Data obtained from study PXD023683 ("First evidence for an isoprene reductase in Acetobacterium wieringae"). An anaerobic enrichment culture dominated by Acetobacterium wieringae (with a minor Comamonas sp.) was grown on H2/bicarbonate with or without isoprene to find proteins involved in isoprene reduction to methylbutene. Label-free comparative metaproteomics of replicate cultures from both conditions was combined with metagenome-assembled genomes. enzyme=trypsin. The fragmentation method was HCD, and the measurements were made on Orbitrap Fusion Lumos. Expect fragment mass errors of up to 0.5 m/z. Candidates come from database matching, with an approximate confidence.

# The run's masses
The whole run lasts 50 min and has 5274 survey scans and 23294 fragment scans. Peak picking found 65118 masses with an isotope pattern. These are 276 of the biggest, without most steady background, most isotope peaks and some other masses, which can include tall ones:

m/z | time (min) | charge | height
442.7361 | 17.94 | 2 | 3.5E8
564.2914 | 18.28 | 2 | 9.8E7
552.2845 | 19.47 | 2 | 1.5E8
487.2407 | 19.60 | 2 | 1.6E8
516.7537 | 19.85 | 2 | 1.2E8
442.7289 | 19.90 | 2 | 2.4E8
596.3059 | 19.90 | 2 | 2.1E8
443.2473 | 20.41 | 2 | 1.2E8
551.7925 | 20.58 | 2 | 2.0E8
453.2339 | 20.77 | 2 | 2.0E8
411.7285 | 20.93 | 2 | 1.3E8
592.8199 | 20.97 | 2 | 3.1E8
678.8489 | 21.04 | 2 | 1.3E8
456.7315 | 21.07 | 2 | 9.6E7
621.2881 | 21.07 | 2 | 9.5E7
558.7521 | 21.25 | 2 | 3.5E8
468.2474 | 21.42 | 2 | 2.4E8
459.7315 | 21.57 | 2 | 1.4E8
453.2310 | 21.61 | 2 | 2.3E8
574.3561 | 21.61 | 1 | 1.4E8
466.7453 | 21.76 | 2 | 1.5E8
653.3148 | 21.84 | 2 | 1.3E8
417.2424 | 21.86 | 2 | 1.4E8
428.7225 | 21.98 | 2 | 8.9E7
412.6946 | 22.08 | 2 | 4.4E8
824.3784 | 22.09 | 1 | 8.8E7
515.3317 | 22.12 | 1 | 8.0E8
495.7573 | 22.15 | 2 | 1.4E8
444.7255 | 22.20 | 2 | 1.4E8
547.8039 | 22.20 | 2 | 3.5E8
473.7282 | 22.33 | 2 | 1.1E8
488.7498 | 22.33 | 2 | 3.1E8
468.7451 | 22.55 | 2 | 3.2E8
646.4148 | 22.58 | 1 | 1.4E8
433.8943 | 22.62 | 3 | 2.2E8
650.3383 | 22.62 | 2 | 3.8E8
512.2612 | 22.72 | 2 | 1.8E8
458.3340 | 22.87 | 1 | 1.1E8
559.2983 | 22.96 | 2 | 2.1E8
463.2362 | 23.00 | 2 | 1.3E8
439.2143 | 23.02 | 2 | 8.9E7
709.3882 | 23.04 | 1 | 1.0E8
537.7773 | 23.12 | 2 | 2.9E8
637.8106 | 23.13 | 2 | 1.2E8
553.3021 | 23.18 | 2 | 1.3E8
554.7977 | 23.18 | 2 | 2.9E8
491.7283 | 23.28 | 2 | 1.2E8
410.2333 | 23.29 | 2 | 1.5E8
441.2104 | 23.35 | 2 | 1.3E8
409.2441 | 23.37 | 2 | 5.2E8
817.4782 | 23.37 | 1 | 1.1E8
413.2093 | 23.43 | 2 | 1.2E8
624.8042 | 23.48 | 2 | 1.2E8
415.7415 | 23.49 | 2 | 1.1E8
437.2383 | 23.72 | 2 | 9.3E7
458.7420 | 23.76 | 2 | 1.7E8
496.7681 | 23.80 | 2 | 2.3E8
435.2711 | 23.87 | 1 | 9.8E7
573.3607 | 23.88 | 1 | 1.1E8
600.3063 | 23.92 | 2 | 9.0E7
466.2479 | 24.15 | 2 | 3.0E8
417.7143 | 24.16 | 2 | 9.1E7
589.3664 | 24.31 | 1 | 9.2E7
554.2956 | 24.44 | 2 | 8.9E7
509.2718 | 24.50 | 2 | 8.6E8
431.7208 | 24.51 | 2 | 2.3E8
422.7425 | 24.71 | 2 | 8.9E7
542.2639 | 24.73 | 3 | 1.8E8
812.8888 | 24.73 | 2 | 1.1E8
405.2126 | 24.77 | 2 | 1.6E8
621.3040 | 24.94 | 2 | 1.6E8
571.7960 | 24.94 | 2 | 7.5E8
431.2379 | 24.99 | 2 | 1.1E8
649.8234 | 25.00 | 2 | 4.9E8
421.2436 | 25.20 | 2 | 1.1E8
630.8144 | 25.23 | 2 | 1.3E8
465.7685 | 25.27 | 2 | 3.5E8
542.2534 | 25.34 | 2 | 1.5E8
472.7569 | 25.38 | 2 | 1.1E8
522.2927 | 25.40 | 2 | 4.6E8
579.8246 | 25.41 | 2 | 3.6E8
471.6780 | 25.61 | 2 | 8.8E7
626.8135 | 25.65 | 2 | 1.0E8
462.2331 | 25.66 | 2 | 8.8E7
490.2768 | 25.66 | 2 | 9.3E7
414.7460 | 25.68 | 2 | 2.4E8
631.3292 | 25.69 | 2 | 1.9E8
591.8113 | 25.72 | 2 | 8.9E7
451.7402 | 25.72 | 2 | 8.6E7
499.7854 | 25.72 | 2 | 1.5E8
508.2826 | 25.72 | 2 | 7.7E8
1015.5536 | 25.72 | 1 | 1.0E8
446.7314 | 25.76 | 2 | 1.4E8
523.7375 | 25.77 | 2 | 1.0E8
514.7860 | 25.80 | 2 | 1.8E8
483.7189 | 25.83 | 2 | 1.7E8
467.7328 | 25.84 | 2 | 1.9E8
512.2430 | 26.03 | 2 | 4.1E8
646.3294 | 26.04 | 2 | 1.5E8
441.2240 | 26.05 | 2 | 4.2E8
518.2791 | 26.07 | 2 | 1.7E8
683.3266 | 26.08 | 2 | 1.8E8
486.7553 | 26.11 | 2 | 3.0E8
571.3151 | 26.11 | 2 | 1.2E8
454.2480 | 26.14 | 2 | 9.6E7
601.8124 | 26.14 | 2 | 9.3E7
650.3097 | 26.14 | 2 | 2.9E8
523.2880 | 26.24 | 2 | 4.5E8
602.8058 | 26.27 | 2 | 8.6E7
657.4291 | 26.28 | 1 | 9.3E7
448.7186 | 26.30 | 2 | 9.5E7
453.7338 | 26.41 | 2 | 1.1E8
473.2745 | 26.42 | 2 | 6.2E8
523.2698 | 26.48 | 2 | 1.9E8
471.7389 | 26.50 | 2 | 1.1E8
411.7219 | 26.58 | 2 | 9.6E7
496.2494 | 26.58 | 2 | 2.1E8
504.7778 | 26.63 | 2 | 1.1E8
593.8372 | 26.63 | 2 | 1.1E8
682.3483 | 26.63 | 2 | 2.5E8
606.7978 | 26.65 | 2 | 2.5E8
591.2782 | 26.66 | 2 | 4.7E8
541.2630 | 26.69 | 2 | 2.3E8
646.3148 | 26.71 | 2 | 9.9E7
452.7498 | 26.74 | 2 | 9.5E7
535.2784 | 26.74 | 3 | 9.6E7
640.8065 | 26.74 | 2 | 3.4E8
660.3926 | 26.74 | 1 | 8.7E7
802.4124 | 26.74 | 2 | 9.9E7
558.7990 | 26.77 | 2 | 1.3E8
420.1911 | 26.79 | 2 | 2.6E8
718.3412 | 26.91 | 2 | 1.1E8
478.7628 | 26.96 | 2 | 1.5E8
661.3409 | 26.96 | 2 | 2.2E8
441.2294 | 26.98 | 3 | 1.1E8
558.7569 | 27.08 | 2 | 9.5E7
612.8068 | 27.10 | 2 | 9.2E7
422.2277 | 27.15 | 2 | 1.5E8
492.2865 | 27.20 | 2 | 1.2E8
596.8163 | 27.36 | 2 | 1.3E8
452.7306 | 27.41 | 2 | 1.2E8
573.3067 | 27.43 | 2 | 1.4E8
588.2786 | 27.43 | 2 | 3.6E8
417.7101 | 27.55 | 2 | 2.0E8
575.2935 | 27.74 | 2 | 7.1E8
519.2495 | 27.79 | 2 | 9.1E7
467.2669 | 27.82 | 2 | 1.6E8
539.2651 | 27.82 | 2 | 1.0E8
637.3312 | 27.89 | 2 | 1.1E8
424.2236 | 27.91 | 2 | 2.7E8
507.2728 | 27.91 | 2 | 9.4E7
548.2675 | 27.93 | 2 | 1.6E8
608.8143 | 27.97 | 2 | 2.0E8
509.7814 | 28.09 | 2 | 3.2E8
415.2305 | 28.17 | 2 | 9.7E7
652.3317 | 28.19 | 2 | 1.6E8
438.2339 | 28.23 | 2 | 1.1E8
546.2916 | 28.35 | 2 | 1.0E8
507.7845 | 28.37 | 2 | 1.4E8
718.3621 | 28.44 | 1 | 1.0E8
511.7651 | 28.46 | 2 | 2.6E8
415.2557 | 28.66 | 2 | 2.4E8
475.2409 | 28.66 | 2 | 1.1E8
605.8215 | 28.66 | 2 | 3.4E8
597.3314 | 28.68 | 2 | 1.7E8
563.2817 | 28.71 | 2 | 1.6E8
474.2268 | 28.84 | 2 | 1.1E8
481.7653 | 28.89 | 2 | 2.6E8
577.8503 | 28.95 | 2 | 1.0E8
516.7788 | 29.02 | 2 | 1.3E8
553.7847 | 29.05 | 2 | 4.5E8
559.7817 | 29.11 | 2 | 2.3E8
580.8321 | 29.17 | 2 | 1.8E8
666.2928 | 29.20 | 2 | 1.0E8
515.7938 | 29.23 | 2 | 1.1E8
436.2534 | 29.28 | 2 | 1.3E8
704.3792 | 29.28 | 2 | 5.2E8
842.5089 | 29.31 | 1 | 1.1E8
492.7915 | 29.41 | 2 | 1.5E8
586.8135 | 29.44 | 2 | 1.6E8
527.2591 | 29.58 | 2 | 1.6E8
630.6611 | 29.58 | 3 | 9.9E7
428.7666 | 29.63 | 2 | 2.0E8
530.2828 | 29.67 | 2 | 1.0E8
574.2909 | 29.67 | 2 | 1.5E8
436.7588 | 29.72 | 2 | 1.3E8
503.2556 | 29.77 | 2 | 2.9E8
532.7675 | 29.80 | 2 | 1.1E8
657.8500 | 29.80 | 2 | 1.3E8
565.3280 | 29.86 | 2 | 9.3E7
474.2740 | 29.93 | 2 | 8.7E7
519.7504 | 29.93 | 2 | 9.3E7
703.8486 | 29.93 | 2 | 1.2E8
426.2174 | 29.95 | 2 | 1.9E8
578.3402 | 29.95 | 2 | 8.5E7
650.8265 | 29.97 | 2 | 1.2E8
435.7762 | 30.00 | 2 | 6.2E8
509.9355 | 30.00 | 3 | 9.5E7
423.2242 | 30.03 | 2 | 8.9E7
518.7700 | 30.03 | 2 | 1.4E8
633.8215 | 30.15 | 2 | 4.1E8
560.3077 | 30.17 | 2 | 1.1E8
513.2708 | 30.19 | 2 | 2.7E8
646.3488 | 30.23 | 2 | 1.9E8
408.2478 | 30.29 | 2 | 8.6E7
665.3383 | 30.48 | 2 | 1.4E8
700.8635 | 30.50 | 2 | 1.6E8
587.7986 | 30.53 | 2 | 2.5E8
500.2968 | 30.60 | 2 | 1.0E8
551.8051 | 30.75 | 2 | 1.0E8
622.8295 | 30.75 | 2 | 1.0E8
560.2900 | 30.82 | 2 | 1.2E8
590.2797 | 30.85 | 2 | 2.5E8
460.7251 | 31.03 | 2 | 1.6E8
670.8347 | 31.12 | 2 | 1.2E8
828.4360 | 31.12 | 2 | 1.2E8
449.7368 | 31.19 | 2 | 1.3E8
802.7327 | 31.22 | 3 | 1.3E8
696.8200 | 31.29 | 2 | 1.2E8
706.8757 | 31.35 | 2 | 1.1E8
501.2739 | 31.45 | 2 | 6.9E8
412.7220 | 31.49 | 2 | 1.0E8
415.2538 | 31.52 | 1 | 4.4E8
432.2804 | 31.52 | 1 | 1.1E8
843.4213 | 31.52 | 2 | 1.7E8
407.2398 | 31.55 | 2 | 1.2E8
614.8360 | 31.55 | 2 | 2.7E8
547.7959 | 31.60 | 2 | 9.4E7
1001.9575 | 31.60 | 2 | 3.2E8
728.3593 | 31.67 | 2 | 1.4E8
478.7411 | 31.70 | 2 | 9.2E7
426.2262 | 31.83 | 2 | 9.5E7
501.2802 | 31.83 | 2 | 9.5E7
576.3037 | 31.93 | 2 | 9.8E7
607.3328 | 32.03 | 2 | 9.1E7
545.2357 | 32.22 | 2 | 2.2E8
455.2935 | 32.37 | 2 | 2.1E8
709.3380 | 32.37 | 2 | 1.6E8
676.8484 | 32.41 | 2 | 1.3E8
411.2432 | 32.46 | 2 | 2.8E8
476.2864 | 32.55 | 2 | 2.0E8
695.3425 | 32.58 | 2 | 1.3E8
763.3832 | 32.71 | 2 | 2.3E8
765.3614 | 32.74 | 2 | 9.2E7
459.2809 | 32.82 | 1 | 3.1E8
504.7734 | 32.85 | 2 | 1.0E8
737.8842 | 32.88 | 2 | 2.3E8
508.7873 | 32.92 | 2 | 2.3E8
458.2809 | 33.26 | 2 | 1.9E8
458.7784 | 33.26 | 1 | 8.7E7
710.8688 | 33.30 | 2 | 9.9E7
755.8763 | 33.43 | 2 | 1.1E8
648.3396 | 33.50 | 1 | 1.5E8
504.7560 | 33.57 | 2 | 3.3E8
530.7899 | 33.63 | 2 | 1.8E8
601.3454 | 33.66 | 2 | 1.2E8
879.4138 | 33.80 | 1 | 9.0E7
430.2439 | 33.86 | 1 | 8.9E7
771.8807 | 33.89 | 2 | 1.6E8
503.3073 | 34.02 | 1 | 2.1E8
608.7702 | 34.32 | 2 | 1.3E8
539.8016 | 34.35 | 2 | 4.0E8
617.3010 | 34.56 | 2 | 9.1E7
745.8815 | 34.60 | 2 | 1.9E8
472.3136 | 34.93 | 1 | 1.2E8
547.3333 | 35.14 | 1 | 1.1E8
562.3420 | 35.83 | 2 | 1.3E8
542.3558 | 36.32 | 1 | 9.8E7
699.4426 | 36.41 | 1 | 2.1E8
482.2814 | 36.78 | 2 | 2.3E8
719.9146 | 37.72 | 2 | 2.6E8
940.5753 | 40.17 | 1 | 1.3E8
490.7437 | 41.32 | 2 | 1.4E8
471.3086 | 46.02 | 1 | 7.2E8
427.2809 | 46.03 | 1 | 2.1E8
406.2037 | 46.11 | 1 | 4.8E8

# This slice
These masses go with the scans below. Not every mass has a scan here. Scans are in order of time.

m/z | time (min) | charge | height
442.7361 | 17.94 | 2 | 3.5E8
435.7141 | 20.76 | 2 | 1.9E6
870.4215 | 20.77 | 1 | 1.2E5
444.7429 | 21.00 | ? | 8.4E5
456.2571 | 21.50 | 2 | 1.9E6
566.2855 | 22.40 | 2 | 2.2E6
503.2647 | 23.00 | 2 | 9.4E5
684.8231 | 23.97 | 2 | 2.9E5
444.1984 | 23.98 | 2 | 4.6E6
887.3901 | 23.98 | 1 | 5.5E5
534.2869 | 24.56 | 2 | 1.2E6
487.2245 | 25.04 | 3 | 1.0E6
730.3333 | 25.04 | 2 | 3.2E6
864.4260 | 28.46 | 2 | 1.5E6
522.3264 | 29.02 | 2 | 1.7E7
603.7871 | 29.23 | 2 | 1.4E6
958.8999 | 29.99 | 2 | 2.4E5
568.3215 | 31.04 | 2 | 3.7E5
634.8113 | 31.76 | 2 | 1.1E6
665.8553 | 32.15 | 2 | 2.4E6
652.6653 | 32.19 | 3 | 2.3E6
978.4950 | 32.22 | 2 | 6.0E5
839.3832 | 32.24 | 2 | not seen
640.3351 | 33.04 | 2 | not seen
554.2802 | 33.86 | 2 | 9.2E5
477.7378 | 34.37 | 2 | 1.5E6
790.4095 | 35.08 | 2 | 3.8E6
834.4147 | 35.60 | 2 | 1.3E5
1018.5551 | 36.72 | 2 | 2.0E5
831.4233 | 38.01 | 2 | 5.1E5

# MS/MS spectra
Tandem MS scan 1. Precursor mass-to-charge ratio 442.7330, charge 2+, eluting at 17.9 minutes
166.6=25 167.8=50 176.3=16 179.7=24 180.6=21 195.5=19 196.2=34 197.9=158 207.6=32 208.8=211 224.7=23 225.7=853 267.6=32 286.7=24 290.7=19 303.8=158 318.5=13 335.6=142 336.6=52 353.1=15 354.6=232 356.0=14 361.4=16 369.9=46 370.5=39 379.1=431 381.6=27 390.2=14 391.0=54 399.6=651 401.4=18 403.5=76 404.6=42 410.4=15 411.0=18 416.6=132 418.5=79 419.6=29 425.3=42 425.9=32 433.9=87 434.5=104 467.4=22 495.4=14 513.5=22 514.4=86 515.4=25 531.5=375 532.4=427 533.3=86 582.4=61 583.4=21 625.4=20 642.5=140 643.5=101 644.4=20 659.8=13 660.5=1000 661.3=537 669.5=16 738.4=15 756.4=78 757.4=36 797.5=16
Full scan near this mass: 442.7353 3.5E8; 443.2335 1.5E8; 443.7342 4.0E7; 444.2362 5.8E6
Proposed peptides:
- SHEIDRK [likely]
Explained peaks:
y5: 660.5
y6(2+): 399.6
y5 M+1: 661.3
y4: 531.5
y5-H2O: 642.5
p-H2O(2+): 433.9
y4-NH3: 514.4
y3: 418.5
b5: 582.4
y3 M+1: 419.6
y4-NH3 M+1: 515.4
y4-H2O: 513.5
b4: 467.4
b5 M+1: 583.4

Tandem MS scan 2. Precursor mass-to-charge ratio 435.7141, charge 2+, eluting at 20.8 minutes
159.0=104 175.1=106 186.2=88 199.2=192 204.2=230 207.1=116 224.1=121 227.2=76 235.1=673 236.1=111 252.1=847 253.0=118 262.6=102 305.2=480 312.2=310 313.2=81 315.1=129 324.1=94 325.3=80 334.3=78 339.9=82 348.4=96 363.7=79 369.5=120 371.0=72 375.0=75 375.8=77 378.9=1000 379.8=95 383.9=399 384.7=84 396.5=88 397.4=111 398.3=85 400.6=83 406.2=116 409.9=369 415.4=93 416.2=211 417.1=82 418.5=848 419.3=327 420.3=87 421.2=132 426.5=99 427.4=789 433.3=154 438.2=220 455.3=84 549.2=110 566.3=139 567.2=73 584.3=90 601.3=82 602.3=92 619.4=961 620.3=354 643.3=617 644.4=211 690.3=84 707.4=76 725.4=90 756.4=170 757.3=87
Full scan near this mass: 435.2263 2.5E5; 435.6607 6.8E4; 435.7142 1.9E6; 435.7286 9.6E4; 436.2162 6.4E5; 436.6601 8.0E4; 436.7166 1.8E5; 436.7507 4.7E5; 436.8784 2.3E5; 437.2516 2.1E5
Proposed peptides:
- NHWQTGK [near certain]
Explained peaks:
y6(2+): 378.9
y5: 619.4
b2: 252.1
b2-NH3: 235.1
y3: 305.2
y5 M+1: 620.3
y2: 204.2
b3: 438.2
y4-NH3: 416.2
y6: 756.4
y4: 433.3
b4: 566.3
b3-NH3: 421.2
a2: 224.1
b4-NH3: 549.2
Imm-W: 159.0
y5-NH3: 602.3
y2-H2O: 186.2
y6 M+1: 757.3
y4-NH3 M+1: 417.1
y5-H2O: 601.3
b5(2+): 334.3
b6-NH3: 707.4

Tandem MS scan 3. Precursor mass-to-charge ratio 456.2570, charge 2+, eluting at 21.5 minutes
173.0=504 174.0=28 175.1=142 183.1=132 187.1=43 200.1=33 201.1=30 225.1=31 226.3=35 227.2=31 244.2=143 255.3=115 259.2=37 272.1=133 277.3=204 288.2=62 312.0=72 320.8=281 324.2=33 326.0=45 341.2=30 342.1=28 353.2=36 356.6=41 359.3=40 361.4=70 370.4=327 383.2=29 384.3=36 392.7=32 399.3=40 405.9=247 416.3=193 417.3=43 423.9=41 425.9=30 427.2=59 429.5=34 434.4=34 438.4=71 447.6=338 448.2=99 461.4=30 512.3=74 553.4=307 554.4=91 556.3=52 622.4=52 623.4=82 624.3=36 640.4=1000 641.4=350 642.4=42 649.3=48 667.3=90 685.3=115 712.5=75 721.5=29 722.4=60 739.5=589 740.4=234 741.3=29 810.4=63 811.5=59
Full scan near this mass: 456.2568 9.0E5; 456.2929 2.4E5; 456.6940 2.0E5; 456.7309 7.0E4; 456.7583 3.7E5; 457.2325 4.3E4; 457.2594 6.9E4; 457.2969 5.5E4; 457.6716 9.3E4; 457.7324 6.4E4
Proposed peptides:
- TAVSHQLR [toss-up]
- TAVSHQIR [toss-up]
These differ only by I and L, which have the same mass.
Explained peaks, assuming the first:
y5: 640.4
y6: 739.5
b2: 173.0
y5 M+1: 641.4
p-H2O(2+): 447.6
y6(2+): 370.4
y4: 553.4
y5(2+): 320.8
y7(2+): 405.9
y6 M+1: 740.4
y4(2+): 277.3
y3: 416.3
a3: 244.2
y1: 175.1
b3: 272.1
y4 M+1: 554.4
y5-NH3: 623.4
y7: 810.4
y2: 288.2
y6-NH3: 722.4
y5-H2O: 622.4
y3 M+1: 417.3
b4: 359.3
y3-NH3: 399.3
b6: 624.3
b4-H2O: 341.2
y6-H2O: 721.5

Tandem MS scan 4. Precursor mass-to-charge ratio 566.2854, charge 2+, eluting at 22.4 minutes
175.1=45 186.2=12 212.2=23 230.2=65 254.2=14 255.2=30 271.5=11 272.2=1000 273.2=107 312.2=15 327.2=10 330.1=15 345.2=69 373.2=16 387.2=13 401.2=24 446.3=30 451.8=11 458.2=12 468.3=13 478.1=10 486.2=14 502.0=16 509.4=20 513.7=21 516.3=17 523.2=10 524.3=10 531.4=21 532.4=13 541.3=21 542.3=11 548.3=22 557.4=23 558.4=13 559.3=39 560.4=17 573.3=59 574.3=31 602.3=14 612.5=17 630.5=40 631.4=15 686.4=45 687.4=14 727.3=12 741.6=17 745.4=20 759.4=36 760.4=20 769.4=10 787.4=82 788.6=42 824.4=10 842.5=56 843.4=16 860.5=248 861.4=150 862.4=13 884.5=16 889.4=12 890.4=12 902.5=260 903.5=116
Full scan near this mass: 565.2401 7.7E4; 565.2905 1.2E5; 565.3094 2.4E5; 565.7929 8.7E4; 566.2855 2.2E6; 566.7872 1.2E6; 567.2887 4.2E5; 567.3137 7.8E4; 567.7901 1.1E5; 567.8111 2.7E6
Proposed peptides:
- TKDTLADDPR [near certain]
Explained peaks:
y2: 272.2
y8: 902.5
b8: 860.5
b8 M+1: 861.4
y8 M+1: 903.5
y7: 787.4
b3: 345.2
b2: 230.2
y5: 573.3
b8-H2O: 842.5
y1: 175.1
y6: 686.4
y7 M+1: 788.6
b6: 630.5
b5: 559.3
b4: 446.3
y2-NH3: 255.2
p-H2O(2+): 557.4
b2-H2O: 212.2
a5: 531.4
b5-H2O: 541.3
b5 M+1: 560.4
b6 M+1: 631.4
y6 M+1: 687.4

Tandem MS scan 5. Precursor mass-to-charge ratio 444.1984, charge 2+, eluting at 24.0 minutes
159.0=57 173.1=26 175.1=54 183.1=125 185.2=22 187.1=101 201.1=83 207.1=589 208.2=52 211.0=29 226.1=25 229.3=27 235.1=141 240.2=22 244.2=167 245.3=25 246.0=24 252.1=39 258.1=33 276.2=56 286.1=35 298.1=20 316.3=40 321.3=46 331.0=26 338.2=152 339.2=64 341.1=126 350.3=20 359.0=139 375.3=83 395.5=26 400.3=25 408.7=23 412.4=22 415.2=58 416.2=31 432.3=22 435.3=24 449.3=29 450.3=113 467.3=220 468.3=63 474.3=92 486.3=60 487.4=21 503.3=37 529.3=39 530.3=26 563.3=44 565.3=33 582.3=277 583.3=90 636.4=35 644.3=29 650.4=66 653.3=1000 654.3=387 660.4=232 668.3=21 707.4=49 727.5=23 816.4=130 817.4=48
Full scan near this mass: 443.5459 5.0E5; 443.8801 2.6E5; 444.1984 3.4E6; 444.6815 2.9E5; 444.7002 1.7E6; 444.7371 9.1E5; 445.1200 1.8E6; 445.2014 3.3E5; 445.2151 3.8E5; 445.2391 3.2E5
Proposed peptides:
- AYADEYR [near certain]
Explained peaks:
y5: 653.3
a2: 207.1
y5 M+1: 654.3
y4: 582.3
y3: 467.3
y2: 338.2
b2: 235.1
y6: 816.4
y3-NH3: 450.3
y4 M+1: 583.3
y3 M+1: 468.3
y6 M+1: 817.4
y2-NH3: 321.3
y5-NH3: 636.4
y4-NH3: 565.3
y3-H2O: 449.3

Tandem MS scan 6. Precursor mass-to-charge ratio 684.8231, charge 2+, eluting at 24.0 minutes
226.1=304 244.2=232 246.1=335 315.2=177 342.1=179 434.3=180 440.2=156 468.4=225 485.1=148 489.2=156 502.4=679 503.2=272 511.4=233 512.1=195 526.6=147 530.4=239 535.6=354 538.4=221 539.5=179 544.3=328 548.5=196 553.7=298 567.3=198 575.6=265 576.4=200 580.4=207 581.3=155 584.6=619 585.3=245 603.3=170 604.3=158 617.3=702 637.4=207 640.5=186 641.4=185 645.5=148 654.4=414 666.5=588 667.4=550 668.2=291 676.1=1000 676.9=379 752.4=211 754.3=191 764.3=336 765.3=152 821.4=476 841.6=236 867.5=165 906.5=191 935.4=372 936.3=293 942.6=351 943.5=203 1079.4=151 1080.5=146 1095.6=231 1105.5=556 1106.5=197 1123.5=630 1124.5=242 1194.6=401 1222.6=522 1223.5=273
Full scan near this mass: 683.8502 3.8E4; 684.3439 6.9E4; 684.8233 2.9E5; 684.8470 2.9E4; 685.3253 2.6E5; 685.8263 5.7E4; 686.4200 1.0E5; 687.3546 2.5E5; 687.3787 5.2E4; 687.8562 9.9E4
Proposed peptides:
- RETDDFGNSTVK [near certain]
Explained peaks:
p-H2O(2+): 676.1
b5: 617.3
b4: 502.4
b10: 1123.5
b11: 1222.6
b7: 821.4
b8: 935.4
b6: 764.3
y2: 246.1
b11 M+1: 1223.5
b4 M+1: 503.2
b10 M+1: 1124.5
b8(2+): 468.4
y7: 752.4
y5: 548.5
y4: 434.3
y8: 867.5
b6 M+1: 765.3

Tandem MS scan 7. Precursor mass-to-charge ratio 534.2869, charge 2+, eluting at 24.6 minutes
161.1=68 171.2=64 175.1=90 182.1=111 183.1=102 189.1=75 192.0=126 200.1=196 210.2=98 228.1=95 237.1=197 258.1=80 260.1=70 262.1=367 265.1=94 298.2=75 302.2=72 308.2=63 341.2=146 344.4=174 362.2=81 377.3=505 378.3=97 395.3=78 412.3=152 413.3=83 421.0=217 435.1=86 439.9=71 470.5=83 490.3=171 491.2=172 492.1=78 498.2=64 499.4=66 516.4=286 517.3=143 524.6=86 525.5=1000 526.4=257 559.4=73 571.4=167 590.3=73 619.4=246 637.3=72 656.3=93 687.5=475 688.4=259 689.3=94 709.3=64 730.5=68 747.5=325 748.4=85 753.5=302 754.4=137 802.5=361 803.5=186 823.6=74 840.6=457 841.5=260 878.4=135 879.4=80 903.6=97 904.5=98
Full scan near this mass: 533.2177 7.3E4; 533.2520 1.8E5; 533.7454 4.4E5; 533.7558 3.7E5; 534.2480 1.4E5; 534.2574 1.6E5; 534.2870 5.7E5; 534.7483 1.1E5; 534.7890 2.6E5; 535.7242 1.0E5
Proposed peptides:
- QVSPMIAHGK [near certain]
Explained peaks:
y7(2+): 377.3
y8: 840.6
y7: 753.5
y8 M+1: 841.5
y8(2+): 421.0
a2: 200.1
y4 or b4: 412.3
y3: 341.2
y7 M+1: 754.4
b9-NH3: 904.5
b2-H2O: 210.2
b9-H2O: 903.6
b2: 228.1
y6 or b6: 656.3
y9(2+): 470.5
b3-NH3: 298.2
y8-NH3: 823.6
b7-H2O: 709.3

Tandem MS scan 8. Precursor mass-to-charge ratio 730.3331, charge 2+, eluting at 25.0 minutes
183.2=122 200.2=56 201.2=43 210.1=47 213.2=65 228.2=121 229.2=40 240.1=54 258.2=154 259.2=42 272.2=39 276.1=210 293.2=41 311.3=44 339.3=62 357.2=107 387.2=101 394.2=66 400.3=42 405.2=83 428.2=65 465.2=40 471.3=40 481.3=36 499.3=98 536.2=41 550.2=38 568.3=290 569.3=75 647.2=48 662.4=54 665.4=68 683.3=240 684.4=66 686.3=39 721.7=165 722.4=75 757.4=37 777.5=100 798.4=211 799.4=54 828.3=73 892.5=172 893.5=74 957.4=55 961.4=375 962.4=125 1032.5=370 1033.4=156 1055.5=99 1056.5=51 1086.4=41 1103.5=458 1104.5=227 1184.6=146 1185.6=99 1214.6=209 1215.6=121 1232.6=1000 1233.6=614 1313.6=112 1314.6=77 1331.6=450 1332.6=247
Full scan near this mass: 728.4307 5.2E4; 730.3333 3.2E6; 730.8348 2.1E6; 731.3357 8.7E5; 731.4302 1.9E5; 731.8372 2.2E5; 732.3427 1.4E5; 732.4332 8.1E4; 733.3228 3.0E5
Proposed peptides:
- KVEAAYDDYEEK [near certain]
Explained peaks:
y10: 1232.6
y10 M+1: 1233.6
y9: 1103.5
y11: 1331.6
y7: 961.4
y8: 1032.5
y4: 568.3
y11 M+1: 1332.6
y5: 683.3
y9 M+1: 1104.5
y6: 798.4
y2: 276.1
y10-H2O: 1214.6
b8: 892.5
p-H2O(2+): 721.7
y8 M+1: 1033.4
y2-H2O: 258.2
b10: 1184.6
y7 M+1: 962.4
b2: 228.2
b11: 1313.6
b3: 357.2
y3-H2O: 387.2
b7: 777.5
b9: 1055.5
b10 M+1: 1185.6
b5: 499.3
y3: 405.2
y4 M+1: 569.3
b8 M+1: 893.5
y5-H2O: 665.4
y5 M+1: 684.4
b4: 428.2
b3-H2O: 339.3
a2: 200.2
b6: 662.4
y6 M+1: 799.4
b9 M+1: 1056.5
b2-H2O: 210.1
a4: 400.3
y9-NH3: 1086.4
a5: 471.3
y4-H2O: 550.2

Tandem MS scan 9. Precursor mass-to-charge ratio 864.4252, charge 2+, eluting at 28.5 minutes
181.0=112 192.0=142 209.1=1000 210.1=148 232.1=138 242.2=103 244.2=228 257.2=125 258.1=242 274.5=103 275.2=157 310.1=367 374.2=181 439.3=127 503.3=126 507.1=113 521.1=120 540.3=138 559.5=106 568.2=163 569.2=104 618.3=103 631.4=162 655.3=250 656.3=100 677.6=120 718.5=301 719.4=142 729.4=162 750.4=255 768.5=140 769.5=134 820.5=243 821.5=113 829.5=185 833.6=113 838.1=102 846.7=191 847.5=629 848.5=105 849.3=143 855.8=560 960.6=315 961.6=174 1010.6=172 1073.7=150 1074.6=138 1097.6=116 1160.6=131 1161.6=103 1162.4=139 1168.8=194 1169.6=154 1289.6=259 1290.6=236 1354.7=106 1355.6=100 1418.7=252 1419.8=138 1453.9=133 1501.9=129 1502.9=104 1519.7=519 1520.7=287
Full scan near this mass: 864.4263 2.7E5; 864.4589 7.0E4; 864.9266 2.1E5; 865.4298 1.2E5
Proposed peptides:
- AHTEESILESGAEVQK [near certain]
Explained peaks:
b2: 209.1
y8: 847.5
p-H2O(2+): 855.8
y14: 1519.7
b3: 310.1
y9: 960.6
y7: 718.5
y14 M+1: 1520.7
y12: 1289.6
b7-H2O: 750.4
y13: 1418.7
b6: 655.3
y2-NH3: 258.1
y12 M+1: 1290.6
y3: 374.2
y9 M+1: 961.6
b5: 568.2
y6: 631.4
y2: 275.2
y10: 1073.7
y7 M+1: 719.4
a5 or b10-H2O(2+): 540.3
y13 M+1: 1419.8
y11: 1160.6
b4: 439.3
y4: 503.3
y2-H2O: 257.2
b10: 1097.6
a2: 181.0
b13: 1354.7
y8 M+1: 848.5
y11 M+1: 1161.6
b13 M+1: 1355.6
b6 M+1: 656.3

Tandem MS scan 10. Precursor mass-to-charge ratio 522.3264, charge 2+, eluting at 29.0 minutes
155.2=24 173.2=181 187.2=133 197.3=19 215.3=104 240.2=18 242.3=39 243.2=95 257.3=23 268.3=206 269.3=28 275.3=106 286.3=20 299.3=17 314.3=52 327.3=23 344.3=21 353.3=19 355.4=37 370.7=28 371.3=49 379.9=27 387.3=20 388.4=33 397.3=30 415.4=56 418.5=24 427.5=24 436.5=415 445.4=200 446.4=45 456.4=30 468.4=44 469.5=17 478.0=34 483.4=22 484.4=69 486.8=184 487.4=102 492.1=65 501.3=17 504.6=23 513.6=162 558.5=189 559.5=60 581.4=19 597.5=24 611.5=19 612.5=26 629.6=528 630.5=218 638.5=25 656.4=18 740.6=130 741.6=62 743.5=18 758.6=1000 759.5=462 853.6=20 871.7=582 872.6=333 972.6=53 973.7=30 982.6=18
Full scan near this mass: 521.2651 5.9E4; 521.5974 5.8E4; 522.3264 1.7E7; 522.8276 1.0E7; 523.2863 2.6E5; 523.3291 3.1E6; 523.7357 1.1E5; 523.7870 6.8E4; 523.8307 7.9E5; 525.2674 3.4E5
Proposed peptides:
- ATIEALGLKK [near certain]
Explained peaks:
y7: 758.6
y8: 871.7
y6: 629.6
y7 M+1: 759.5
y8(2+): 436.5
y8 M+1: 872.6
y6 M+1: 630.5
b3-H2O: 268.3
y4: 445.4
y5: 558.5
y9(2+): 486.8
b2: 173.2
p-H2O(2+): 513.6
y7-H2O: 740.6
y2: 275.3
y5 M+1: 559.5
b4: 415.4
y9: 972.6
y4 M+1: 446.4
b5-H2O: 468.4
y3: 388.4
y9 M+1: 973.7
b4-H2O: 397.3
y7(2+): 379.9
y6-NH3: 612.5
b7-H2O: 638.5
b2-H2O: 155.2
y2-H2O: 257.3
a4: 387.3
b3: 286.3
y8-H2O: 853.6
b6-H2O: 581.4
b7: 656.4
b5-H2O M+1: 469.5

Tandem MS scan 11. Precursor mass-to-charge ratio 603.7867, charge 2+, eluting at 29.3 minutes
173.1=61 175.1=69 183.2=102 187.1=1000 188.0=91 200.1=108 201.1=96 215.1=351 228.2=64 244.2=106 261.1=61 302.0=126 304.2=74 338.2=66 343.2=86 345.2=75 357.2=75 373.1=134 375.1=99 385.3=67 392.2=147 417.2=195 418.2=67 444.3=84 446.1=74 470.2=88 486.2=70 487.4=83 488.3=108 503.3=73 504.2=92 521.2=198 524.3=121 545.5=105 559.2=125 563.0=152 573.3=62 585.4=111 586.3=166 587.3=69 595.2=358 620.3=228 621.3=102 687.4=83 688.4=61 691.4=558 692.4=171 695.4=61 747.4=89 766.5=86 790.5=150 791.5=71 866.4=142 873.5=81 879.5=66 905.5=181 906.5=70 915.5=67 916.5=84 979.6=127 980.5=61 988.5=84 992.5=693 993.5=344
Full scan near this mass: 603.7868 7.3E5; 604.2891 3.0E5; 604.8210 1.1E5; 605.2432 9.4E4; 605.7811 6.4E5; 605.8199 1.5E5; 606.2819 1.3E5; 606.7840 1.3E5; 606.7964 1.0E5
Proposed peptides:
- DVSDVAVENMK [very likely]
Explained peaks:
a2: 187.1
y9: 992.5
y6: 691.4
p-H2O(2+): 595.2
b2: 215.1
y9 M+1: 993.5
y5: 620.3
y4: 521.2
b4: 417.2
y8: 905.5
y6 M+1: 692.4
y7: 790.5
y3: 392.2
y5 M+1: 621.3
y4-H2O: 503.3
y7 M+1: 791.5
y8 M+1: 906.5
b6: 587.3
b4 M+1: 418.2
y2-NH3: 261.1

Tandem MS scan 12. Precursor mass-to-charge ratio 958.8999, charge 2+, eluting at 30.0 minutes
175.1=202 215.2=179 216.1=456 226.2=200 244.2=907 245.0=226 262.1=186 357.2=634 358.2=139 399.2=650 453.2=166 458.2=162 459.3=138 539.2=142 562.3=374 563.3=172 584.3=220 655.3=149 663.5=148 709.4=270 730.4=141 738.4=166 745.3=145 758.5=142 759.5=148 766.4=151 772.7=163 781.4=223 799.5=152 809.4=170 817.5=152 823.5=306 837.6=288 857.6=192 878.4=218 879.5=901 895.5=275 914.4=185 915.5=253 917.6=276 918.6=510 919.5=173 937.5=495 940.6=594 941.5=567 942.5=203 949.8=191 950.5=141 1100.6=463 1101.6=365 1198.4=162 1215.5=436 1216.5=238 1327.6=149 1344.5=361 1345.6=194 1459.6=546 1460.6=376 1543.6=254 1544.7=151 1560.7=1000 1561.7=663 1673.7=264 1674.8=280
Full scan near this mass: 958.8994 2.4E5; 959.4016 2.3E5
Proposed peptides:
- NELTDEDYNNFYHDK [near certain]
Explained peaks:
y12: 1560.7
b2: 244.2
y12 M+1: 1561.7
y3: 399.2
b3: 357.2
y11: 1459.6
y7: 937.5
y8: 1100.6
a2: 216.1
y9: 1215.5
y11 M+1: 1460.6
y4: 562.3
y8 M+1: 1101.6
y10: 1344.5
y6: 823.5
y13(2+): 837.6
y13 M+1: 1674.8
y5: 709.4
y13: 1673.7
y12-NH3: 1543.6
y9 M+1: 1216.5
b2-H2O: 226.2
y10 M+1: 1345.6
p-H2O(2+): 949.8
y2: 262.1
y4 M+1: 563.3
y9-NH3: 1198.4
b4: 458.2
b7: 817.5
y12-NH3 M+1: 1544.7
y10-NH3 or a11: 1327.6
y11(2+): 730.4
b3 M+1: 358.2

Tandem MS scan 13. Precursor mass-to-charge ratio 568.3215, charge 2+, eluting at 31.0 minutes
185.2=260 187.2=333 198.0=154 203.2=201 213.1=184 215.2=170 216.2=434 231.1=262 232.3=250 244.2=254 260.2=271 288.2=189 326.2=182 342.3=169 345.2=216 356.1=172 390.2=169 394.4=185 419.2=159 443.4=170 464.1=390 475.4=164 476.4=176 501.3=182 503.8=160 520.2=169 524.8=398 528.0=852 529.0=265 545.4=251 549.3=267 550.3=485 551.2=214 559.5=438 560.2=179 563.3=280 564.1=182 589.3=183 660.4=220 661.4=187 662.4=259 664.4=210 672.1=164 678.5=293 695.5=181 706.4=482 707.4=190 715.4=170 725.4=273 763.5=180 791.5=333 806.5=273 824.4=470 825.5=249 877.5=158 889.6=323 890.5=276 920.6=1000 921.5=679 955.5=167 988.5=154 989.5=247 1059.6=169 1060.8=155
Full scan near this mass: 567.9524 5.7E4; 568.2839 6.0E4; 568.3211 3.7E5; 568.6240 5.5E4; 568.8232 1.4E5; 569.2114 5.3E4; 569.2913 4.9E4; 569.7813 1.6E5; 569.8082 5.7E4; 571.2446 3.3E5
Proposed peptides:
- SKEEVVGFLK [near certain]
Explained peaks:
y8: 920.6
y8 M+1: 921.5
p-H2O(2+): 559.5
b2: 216.2
y9(2+): 524.8
y4: 464.1
y7: 791.5
y5: 563.3
y2: 260.2
y6: 662.4
b9: 989.5
b3: 345.2
y3-NH3: 390.2

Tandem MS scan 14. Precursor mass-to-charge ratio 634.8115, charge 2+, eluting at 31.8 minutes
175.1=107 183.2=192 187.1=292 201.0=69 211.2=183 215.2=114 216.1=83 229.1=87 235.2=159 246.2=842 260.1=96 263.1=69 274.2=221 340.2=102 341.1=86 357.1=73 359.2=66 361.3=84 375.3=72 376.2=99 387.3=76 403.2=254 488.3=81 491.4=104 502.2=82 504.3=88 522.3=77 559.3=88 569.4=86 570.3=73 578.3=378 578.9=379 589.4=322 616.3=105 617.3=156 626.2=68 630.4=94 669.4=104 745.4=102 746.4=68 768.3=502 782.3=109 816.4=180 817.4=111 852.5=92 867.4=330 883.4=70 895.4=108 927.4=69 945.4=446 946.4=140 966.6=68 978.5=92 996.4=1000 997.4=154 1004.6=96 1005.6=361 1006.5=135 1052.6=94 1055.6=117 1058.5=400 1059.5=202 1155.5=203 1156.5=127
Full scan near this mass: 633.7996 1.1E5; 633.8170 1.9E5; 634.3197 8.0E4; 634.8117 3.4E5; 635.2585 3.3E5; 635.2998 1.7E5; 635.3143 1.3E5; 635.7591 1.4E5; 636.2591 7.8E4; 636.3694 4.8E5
Proposed peptides:
- IPLEADEYYR [near certain]
Explained peaks:
b7: 768.3
y7: 945.4
y8: 1058.5
y9(2+): 578.3
y9: 1155.5
y8 M+1: 1059.5
a2: 183.2
b2: 211.2
y6: 816.4
y7 M+1: 946.4
y9 M+1: 1156.5
y6 M+1: 817.4
y1: 175.1
y5: 745.4
y4: 630.4
y7-H2O: 927.4

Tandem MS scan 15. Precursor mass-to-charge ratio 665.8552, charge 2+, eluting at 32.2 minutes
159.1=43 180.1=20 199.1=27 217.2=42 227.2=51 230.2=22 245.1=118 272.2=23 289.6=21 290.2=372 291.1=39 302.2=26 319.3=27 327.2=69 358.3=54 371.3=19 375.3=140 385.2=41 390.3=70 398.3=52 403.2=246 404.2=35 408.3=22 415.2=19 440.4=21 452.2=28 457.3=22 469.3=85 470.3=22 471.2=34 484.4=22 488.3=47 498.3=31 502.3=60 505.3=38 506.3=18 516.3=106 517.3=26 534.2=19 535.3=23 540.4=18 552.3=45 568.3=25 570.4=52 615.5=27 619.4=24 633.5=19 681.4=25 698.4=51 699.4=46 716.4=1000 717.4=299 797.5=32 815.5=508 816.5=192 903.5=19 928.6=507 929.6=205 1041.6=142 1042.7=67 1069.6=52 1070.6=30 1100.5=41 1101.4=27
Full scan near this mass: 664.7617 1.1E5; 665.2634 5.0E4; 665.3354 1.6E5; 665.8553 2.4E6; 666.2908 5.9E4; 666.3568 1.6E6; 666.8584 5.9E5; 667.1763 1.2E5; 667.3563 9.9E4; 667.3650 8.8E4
Proposed peptides:
- TGMIIVPNDAATK [near certain]
Explained peaks:
y7: 716.4
y8: 815.5
y9: 928.6
b3: 290.2
y7 M+1: 717.4
b4: 403.2
y9 M+1: 929.6
y8 M+1: 816.5
y10: 1041.6
a4: 375.3
b5: 516.3
y4: 390.3
y10 M+1: 1042.7
y7-H2O: 698.4
b2: 159.1
b4-H2O: 385.2
y5: 505.3
b4 M+1: 404.2
y8-H2O: 797.5
b5-H2O: 498.3
y3: 319.3
b5 M+1: 517.3
y6: 619.4
b3-H2O: 272.2
y2-H2O: 230.2
y8(2+): 408.3

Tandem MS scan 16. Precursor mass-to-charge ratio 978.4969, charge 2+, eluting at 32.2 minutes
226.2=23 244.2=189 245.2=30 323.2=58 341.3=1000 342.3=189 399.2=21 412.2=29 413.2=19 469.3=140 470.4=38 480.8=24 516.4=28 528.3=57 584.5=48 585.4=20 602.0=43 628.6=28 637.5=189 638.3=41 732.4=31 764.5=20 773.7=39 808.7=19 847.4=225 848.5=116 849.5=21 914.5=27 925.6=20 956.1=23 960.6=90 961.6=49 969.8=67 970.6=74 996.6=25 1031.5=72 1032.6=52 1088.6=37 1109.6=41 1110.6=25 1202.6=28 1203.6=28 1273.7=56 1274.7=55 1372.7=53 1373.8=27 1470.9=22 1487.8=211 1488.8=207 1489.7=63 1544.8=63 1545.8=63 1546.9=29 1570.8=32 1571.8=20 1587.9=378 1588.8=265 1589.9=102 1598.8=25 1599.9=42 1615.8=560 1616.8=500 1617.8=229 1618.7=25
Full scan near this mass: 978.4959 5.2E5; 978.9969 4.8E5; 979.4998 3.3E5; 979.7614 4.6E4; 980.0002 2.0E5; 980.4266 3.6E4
Proposed peptides:
- RLEEGFDIAGNAVDGAPPK [near certain]
Explained peaks:
y3: 341.3
b16: 1615.8
b16 M+1: 1616.8
a16: 1587.9
b7: 847.4
b14: 1487.8
b14 M+1: 1488.8
y2: 244.2
b12(2+): 637.5
y5: 469.3
b7 M+1: 848.5
b8: 960.6
b9: 1031.5
b15 M+1: 1545.8
b15: 1544.8
y3-H2O: 323.2
b4: 528.3
b12: 1273.7
b12 M+1: 1274.7
b13: 1372.7
b9 M+1: 1032.6
b8 M+1: 961.6
y6: 584.5
y12: 1109.6
y5 M+1: 470.4
b10: 1088.6
b6: 732.4
y4: 412.2
b11: 1202.6
b13 M+1: 1373.8
y11: 996.6
b16-NH3: 1598.8
y12 M+1: 1110.6
y2-H2O: 226.2
b3: 399.2
y10: 925.6

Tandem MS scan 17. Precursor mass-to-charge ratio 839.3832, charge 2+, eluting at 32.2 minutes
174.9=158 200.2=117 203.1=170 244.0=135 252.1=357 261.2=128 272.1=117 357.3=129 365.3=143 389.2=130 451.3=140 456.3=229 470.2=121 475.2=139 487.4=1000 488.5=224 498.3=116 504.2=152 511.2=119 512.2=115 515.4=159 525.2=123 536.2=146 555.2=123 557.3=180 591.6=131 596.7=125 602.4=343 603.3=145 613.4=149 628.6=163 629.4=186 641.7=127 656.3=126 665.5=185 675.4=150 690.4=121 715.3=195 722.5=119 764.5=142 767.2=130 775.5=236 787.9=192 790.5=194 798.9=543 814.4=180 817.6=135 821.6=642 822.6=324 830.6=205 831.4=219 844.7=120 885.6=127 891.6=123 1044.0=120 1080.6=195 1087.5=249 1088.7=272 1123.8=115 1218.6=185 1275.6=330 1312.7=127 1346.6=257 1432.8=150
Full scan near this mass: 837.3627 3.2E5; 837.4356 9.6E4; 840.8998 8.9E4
Proposed peptides:
- AMEAGMDSAVLDPTNR [near certain]
Explained peaks:
y4: 487.4
y5: 602.4
y12: 1275.6
y13: 1346.6
y10: 1087.5
y4 M+1: 488.5
p-H2O(2+): 830.6
y6: 715.3
y11: 1218.6
y7: 814.4
b2: 203.1
y5 M+1: 603.3
y8: 885.6
y2-NH3: 272.1

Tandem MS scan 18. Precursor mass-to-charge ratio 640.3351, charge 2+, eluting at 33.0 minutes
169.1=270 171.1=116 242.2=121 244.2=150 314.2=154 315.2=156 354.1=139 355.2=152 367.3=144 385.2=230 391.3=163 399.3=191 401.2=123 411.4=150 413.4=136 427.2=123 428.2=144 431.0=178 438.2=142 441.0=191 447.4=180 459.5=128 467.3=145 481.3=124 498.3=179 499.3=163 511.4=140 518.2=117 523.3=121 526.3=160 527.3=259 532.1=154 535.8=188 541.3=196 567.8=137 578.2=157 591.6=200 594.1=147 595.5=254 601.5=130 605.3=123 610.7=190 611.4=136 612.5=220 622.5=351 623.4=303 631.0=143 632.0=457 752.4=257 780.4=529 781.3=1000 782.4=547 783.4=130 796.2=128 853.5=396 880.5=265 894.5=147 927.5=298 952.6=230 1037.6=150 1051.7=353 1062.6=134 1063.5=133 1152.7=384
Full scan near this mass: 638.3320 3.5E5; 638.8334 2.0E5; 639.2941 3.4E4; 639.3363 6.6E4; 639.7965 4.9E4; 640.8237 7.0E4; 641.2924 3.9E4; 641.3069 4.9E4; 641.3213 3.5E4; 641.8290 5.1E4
Proposed peptides: no confident match

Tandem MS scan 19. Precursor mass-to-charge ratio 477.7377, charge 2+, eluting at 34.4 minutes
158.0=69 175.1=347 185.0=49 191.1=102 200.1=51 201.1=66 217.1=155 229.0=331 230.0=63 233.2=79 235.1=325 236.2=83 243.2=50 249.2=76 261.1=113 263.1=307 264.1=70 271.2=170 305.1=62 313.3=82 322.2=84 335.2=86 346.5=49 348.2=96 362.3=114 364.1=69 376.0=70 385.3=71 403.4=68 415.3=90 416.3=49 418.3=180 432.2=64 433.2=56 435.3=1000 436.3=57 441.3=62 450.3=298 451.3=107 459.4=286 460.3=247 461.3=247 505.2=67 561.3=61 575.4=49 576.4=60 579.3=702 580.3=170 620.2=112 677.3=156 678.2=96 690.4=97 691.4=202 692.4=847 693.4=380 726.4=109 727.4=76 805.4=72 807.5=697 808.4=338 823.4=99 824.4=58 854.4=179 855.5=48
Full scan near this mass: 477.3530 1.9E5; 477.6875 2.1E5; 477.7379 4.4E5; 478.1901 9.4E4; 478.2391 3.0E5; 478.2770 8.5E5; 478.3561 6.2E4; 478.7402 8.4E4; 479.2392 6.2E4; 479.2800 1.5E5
Proposed peptides:
- FDIEQFR [near certain]
Explained peaks:
y5: 692.4
y4: 579.3
y6: 807.5
y5 M+1: 693.4
y1: 175.1
y6 M+1: 808.4
a2: 235.1
b2: 263.1
y3: 450.3
y4 M+1: 580.3
y3 M+1: 451.3
a3: 348.2
y2: 322.2
y1-NH3: 158.0
b4: 505.2
y3-H2O: 432.2
y4-H2O: 561.3

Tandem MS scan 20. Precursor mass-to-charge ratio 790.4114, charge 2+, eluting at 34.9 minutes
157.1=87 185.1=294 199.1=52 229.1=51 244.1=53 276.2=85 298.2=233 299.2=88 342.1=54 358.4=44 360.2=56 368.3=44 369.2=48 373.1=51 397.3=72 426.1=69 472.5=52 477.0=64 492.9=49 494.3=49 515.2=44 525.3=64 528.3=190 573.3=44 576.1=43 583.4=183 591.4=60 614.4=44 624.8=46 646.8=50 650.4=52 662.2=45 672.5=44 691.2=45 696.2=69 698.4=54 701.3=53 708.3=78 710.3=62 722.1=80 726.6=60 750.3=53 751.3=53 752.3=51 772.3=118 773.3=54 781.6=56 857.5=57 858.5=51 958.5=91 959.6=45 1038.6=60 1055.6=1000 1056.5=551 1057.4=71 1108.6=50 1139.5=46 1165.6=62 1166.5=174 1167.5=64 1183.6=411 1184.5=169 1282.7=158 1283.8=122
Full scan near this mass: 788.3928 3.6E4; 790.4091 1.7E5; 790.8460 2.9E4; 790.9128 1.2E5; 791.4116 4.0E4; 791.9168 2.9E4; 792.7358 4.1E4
Proposed peptides:
- ALIVQPTFNEYER [near certain]
Explained peaks:
y8: 1055.6
y8 M+1: 1056.5
y9: 1183.6
b2: 185.1
b3: 298.2
y8(2+): 528.3
y9-H2O(2+): 583.4
y9-NH3: 1166.5
y9 M+1: 1184.5
y10: 1282.7
y10 M+1: 1283.8
y7: 958.5
a2 or y1-H2O: 157.1
b4: 397.3
b5: 525.3
y9-NH3 M+1: 1167.5
y5: 710.3
y9-H2O: 1165.6
y8-NH3: 1038.6
y6: 857.5
y11(2+): 698.4
a4: 369.2
y7 M+1: 959.6

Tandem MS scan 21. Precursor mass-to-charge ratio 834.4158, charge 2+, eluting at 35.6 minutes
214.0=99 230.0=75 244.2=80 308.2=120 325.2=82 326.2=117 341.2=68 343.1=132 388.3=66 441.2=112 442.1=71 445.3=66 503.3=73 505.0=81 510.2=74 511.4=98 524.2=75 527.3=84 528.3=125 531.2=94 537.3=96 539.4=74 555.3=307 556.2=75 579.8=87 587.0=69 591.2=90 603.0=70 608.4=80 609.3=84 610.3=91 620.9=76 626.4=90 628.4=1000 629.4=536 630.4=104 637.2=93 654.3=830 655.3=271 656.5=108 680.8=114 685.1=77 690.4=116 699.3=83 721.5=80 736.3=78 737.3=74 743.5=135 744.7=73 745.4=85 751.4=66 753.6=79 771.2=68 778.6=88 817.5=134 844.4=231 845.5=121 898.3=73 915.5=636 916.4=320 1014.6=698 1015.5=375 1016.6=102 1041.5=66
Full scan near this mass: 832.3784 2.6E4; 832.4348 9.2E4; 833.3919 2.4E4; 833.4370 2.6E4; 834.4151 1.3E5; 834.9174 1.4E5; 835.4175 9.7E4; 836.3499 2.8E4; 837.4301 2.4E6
Proposed peptides:
- [Gln->pyro-Glu]-QTLDNVVATDPENIR [near certain]
Explained peaks:
y5: 628.4
b6: 654.3
y9: 1014.6
y8: 915.5
y5 M+1: 629.4
y9 M+1: 1015.5
y8 M+1: 916.4
b5: 555.3
b6 M+1: 655.3
y7: 844.4
y6: 743.5
y7 M+1: 845.5
b3-H2O: 308.2
b3: 326.2
b4: 441.2
b5-H2O: 537.3
y4: 531.2
y5-H2O: 610.3
a6: 626.4
a5: 527.3
b7-NH3: 736.3
b5 M+1: 556.2
y6 M+1: 744.7

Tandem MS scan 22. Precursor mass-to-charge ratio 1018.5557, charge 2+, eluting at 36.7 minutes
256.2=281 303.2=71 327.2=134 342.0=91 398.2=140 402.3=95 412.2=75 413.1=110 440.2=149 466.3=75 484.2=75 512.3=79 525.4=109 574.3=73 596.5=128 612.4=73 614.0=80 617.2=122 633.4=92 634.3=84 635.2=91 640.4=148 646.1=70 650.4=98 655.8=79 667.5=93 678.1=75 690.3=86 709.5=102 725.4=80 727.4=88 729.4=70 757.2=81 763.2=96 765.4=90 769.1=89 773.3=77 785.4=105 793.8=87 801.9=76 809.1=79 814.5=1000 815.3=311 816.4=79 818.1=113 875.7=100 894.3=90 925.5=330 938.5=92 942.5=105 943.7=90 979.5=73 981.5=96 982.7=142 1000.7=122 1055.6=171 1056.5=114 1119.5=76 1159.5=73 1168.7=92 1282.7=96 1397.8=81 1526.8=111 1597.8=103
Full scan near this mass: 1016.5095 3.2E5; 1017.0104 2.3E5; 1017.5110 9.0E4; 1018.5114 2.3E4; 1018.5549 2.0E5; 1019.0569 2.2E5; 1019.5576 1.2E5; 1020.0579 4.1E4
Proposed peptides:
- AIAALAENNLLQPGEEVGVK [near certain]
Explained peaks:
y8: 814.5
y9-NH3: 925.5
y8 M+1: 815.3
b3: 256.2
y10: 1055.6
b5: 440.2
b7: 640.4
b4: 327.2
y10 M+1: 1056.5
y9: 942.5
b10: 981.5
y12: 1282.7
y4: 402.3
y11: 1168.7
a5: 412.2
a7: 612.4
y3: 303.2

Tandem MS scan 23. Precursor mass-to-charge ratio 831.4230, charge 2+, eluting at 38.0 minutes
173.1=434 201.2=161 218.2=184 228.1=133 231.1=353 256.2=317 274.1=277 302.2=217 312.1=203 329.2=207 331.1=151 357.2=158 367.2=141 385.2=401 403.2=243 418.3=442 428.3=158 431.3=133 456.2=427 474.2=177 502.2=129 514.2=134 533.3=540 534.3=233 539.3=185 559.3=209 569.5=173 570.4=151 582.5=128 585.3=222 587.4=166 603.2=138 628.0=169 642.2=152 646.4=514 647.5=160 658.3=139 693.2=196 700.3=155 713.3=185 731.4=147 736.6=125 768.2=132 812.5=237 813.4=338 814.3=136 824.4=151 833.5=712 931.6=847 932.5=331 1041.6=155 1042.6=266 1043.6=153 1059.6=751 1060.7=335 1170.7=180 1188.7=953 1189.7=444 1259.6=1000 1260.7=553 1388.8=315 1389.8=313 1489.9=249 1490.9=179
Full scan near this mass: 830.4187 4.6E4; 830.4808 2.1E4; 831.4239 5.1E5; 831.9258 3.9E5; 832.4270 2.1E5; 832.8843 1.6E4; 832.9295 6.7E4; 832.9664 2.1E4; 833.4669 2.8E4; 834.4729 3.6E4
Proposed peptides:
- TATEAEQVWIDSLAK [near certain]
Explained peaks:
y11: 1259.6
y10: 1188.7
y8: 931.6
y9: 1059.6
y11 M+1: 1260.7
y5: 533.3
y6: 646.4
y10 M+1: 1189.7
y4: 418.3
b2: 173.1
b5-H2O: 456.2
b4-H2O: 385.2
y9 M+1: 1060.7
y8 M+1: 932.5
b3-H2O: 256.2
y12: 1388.8
y12 M+1: 1389.8
b3: 274.1
y9-NH3: 1042.6
y13: 1489.9
b4: 403.2
b8-H2O: 812.5
y5 M+1: 534.3
b6-H2O: 585.3
b7-H2O: 713.3
y2: 218.2
y10-H2O: 1170.7
y13 M+1: 1490.9
b5: 474.2
y2-NH3: 201.2
y6 M+1: 647.5
y9-H2O: 1041.6
y9-NH3 M+1: 1043.6
b7: 731.4
b6: 603.2

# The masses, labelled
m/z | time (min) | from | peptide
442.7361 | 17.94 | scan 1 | SHEIDRK (uncertain)
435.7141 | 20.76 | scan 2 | NHWQTGK
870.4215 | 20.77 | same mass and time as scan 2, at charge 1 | NHWQTGK
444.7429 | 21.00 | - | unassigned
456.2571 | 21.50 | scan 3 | TAVSHQLR (I or L uncertain)
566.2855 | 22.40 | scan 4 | TKDTLADDPR
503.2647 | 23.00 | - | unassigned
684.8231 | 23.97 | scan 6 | RETDDFGNSTVK
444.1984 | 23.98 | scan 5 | AYADEYR
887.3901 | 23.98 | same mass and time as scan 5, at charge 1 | AYADEYR
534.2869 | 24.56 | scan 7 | QVSPMIAHGK
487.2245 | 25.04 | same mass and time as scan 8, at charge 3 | KVEAAYDDYEEK
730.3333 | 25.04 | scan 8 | KVEAAYDDYEEK
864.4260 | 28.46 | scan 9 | AHTEESILESGAEVQK
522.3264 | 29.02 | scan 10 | ATIEALGLKK
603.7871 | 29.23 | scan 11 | DVSDVAVENMK
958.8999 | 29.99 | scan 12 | NELTDEDYNNFYHDK
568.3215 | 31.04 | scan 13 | SKEEVVGFLK
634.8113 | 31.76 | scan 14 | IPLEADEYYR
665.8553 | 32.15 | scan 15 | TGMIIVPNDAATK
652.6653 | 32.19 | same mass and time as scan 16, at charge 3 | RLEEGFDIAGNAVDGAPPK
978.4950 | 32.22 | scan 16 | RLEEGFDIAGNAVDGAPPK
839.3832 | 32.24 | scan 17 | AMEAGMDSAVLDPTNR
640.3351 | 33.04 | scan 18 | unassigned
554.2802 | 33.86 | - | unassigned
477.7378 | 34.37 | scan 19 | FDIEQFR
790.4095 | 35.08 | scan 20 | ALIVQPTFNEYER
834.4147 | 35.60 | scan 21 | [Gln->pyro-Glu]-QTLDNVVATDPENIR
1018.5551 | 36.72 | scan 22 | AIAALAENNLLQPGEEVGVK
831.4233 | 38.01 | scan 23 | TATEAEQVWIDSLAK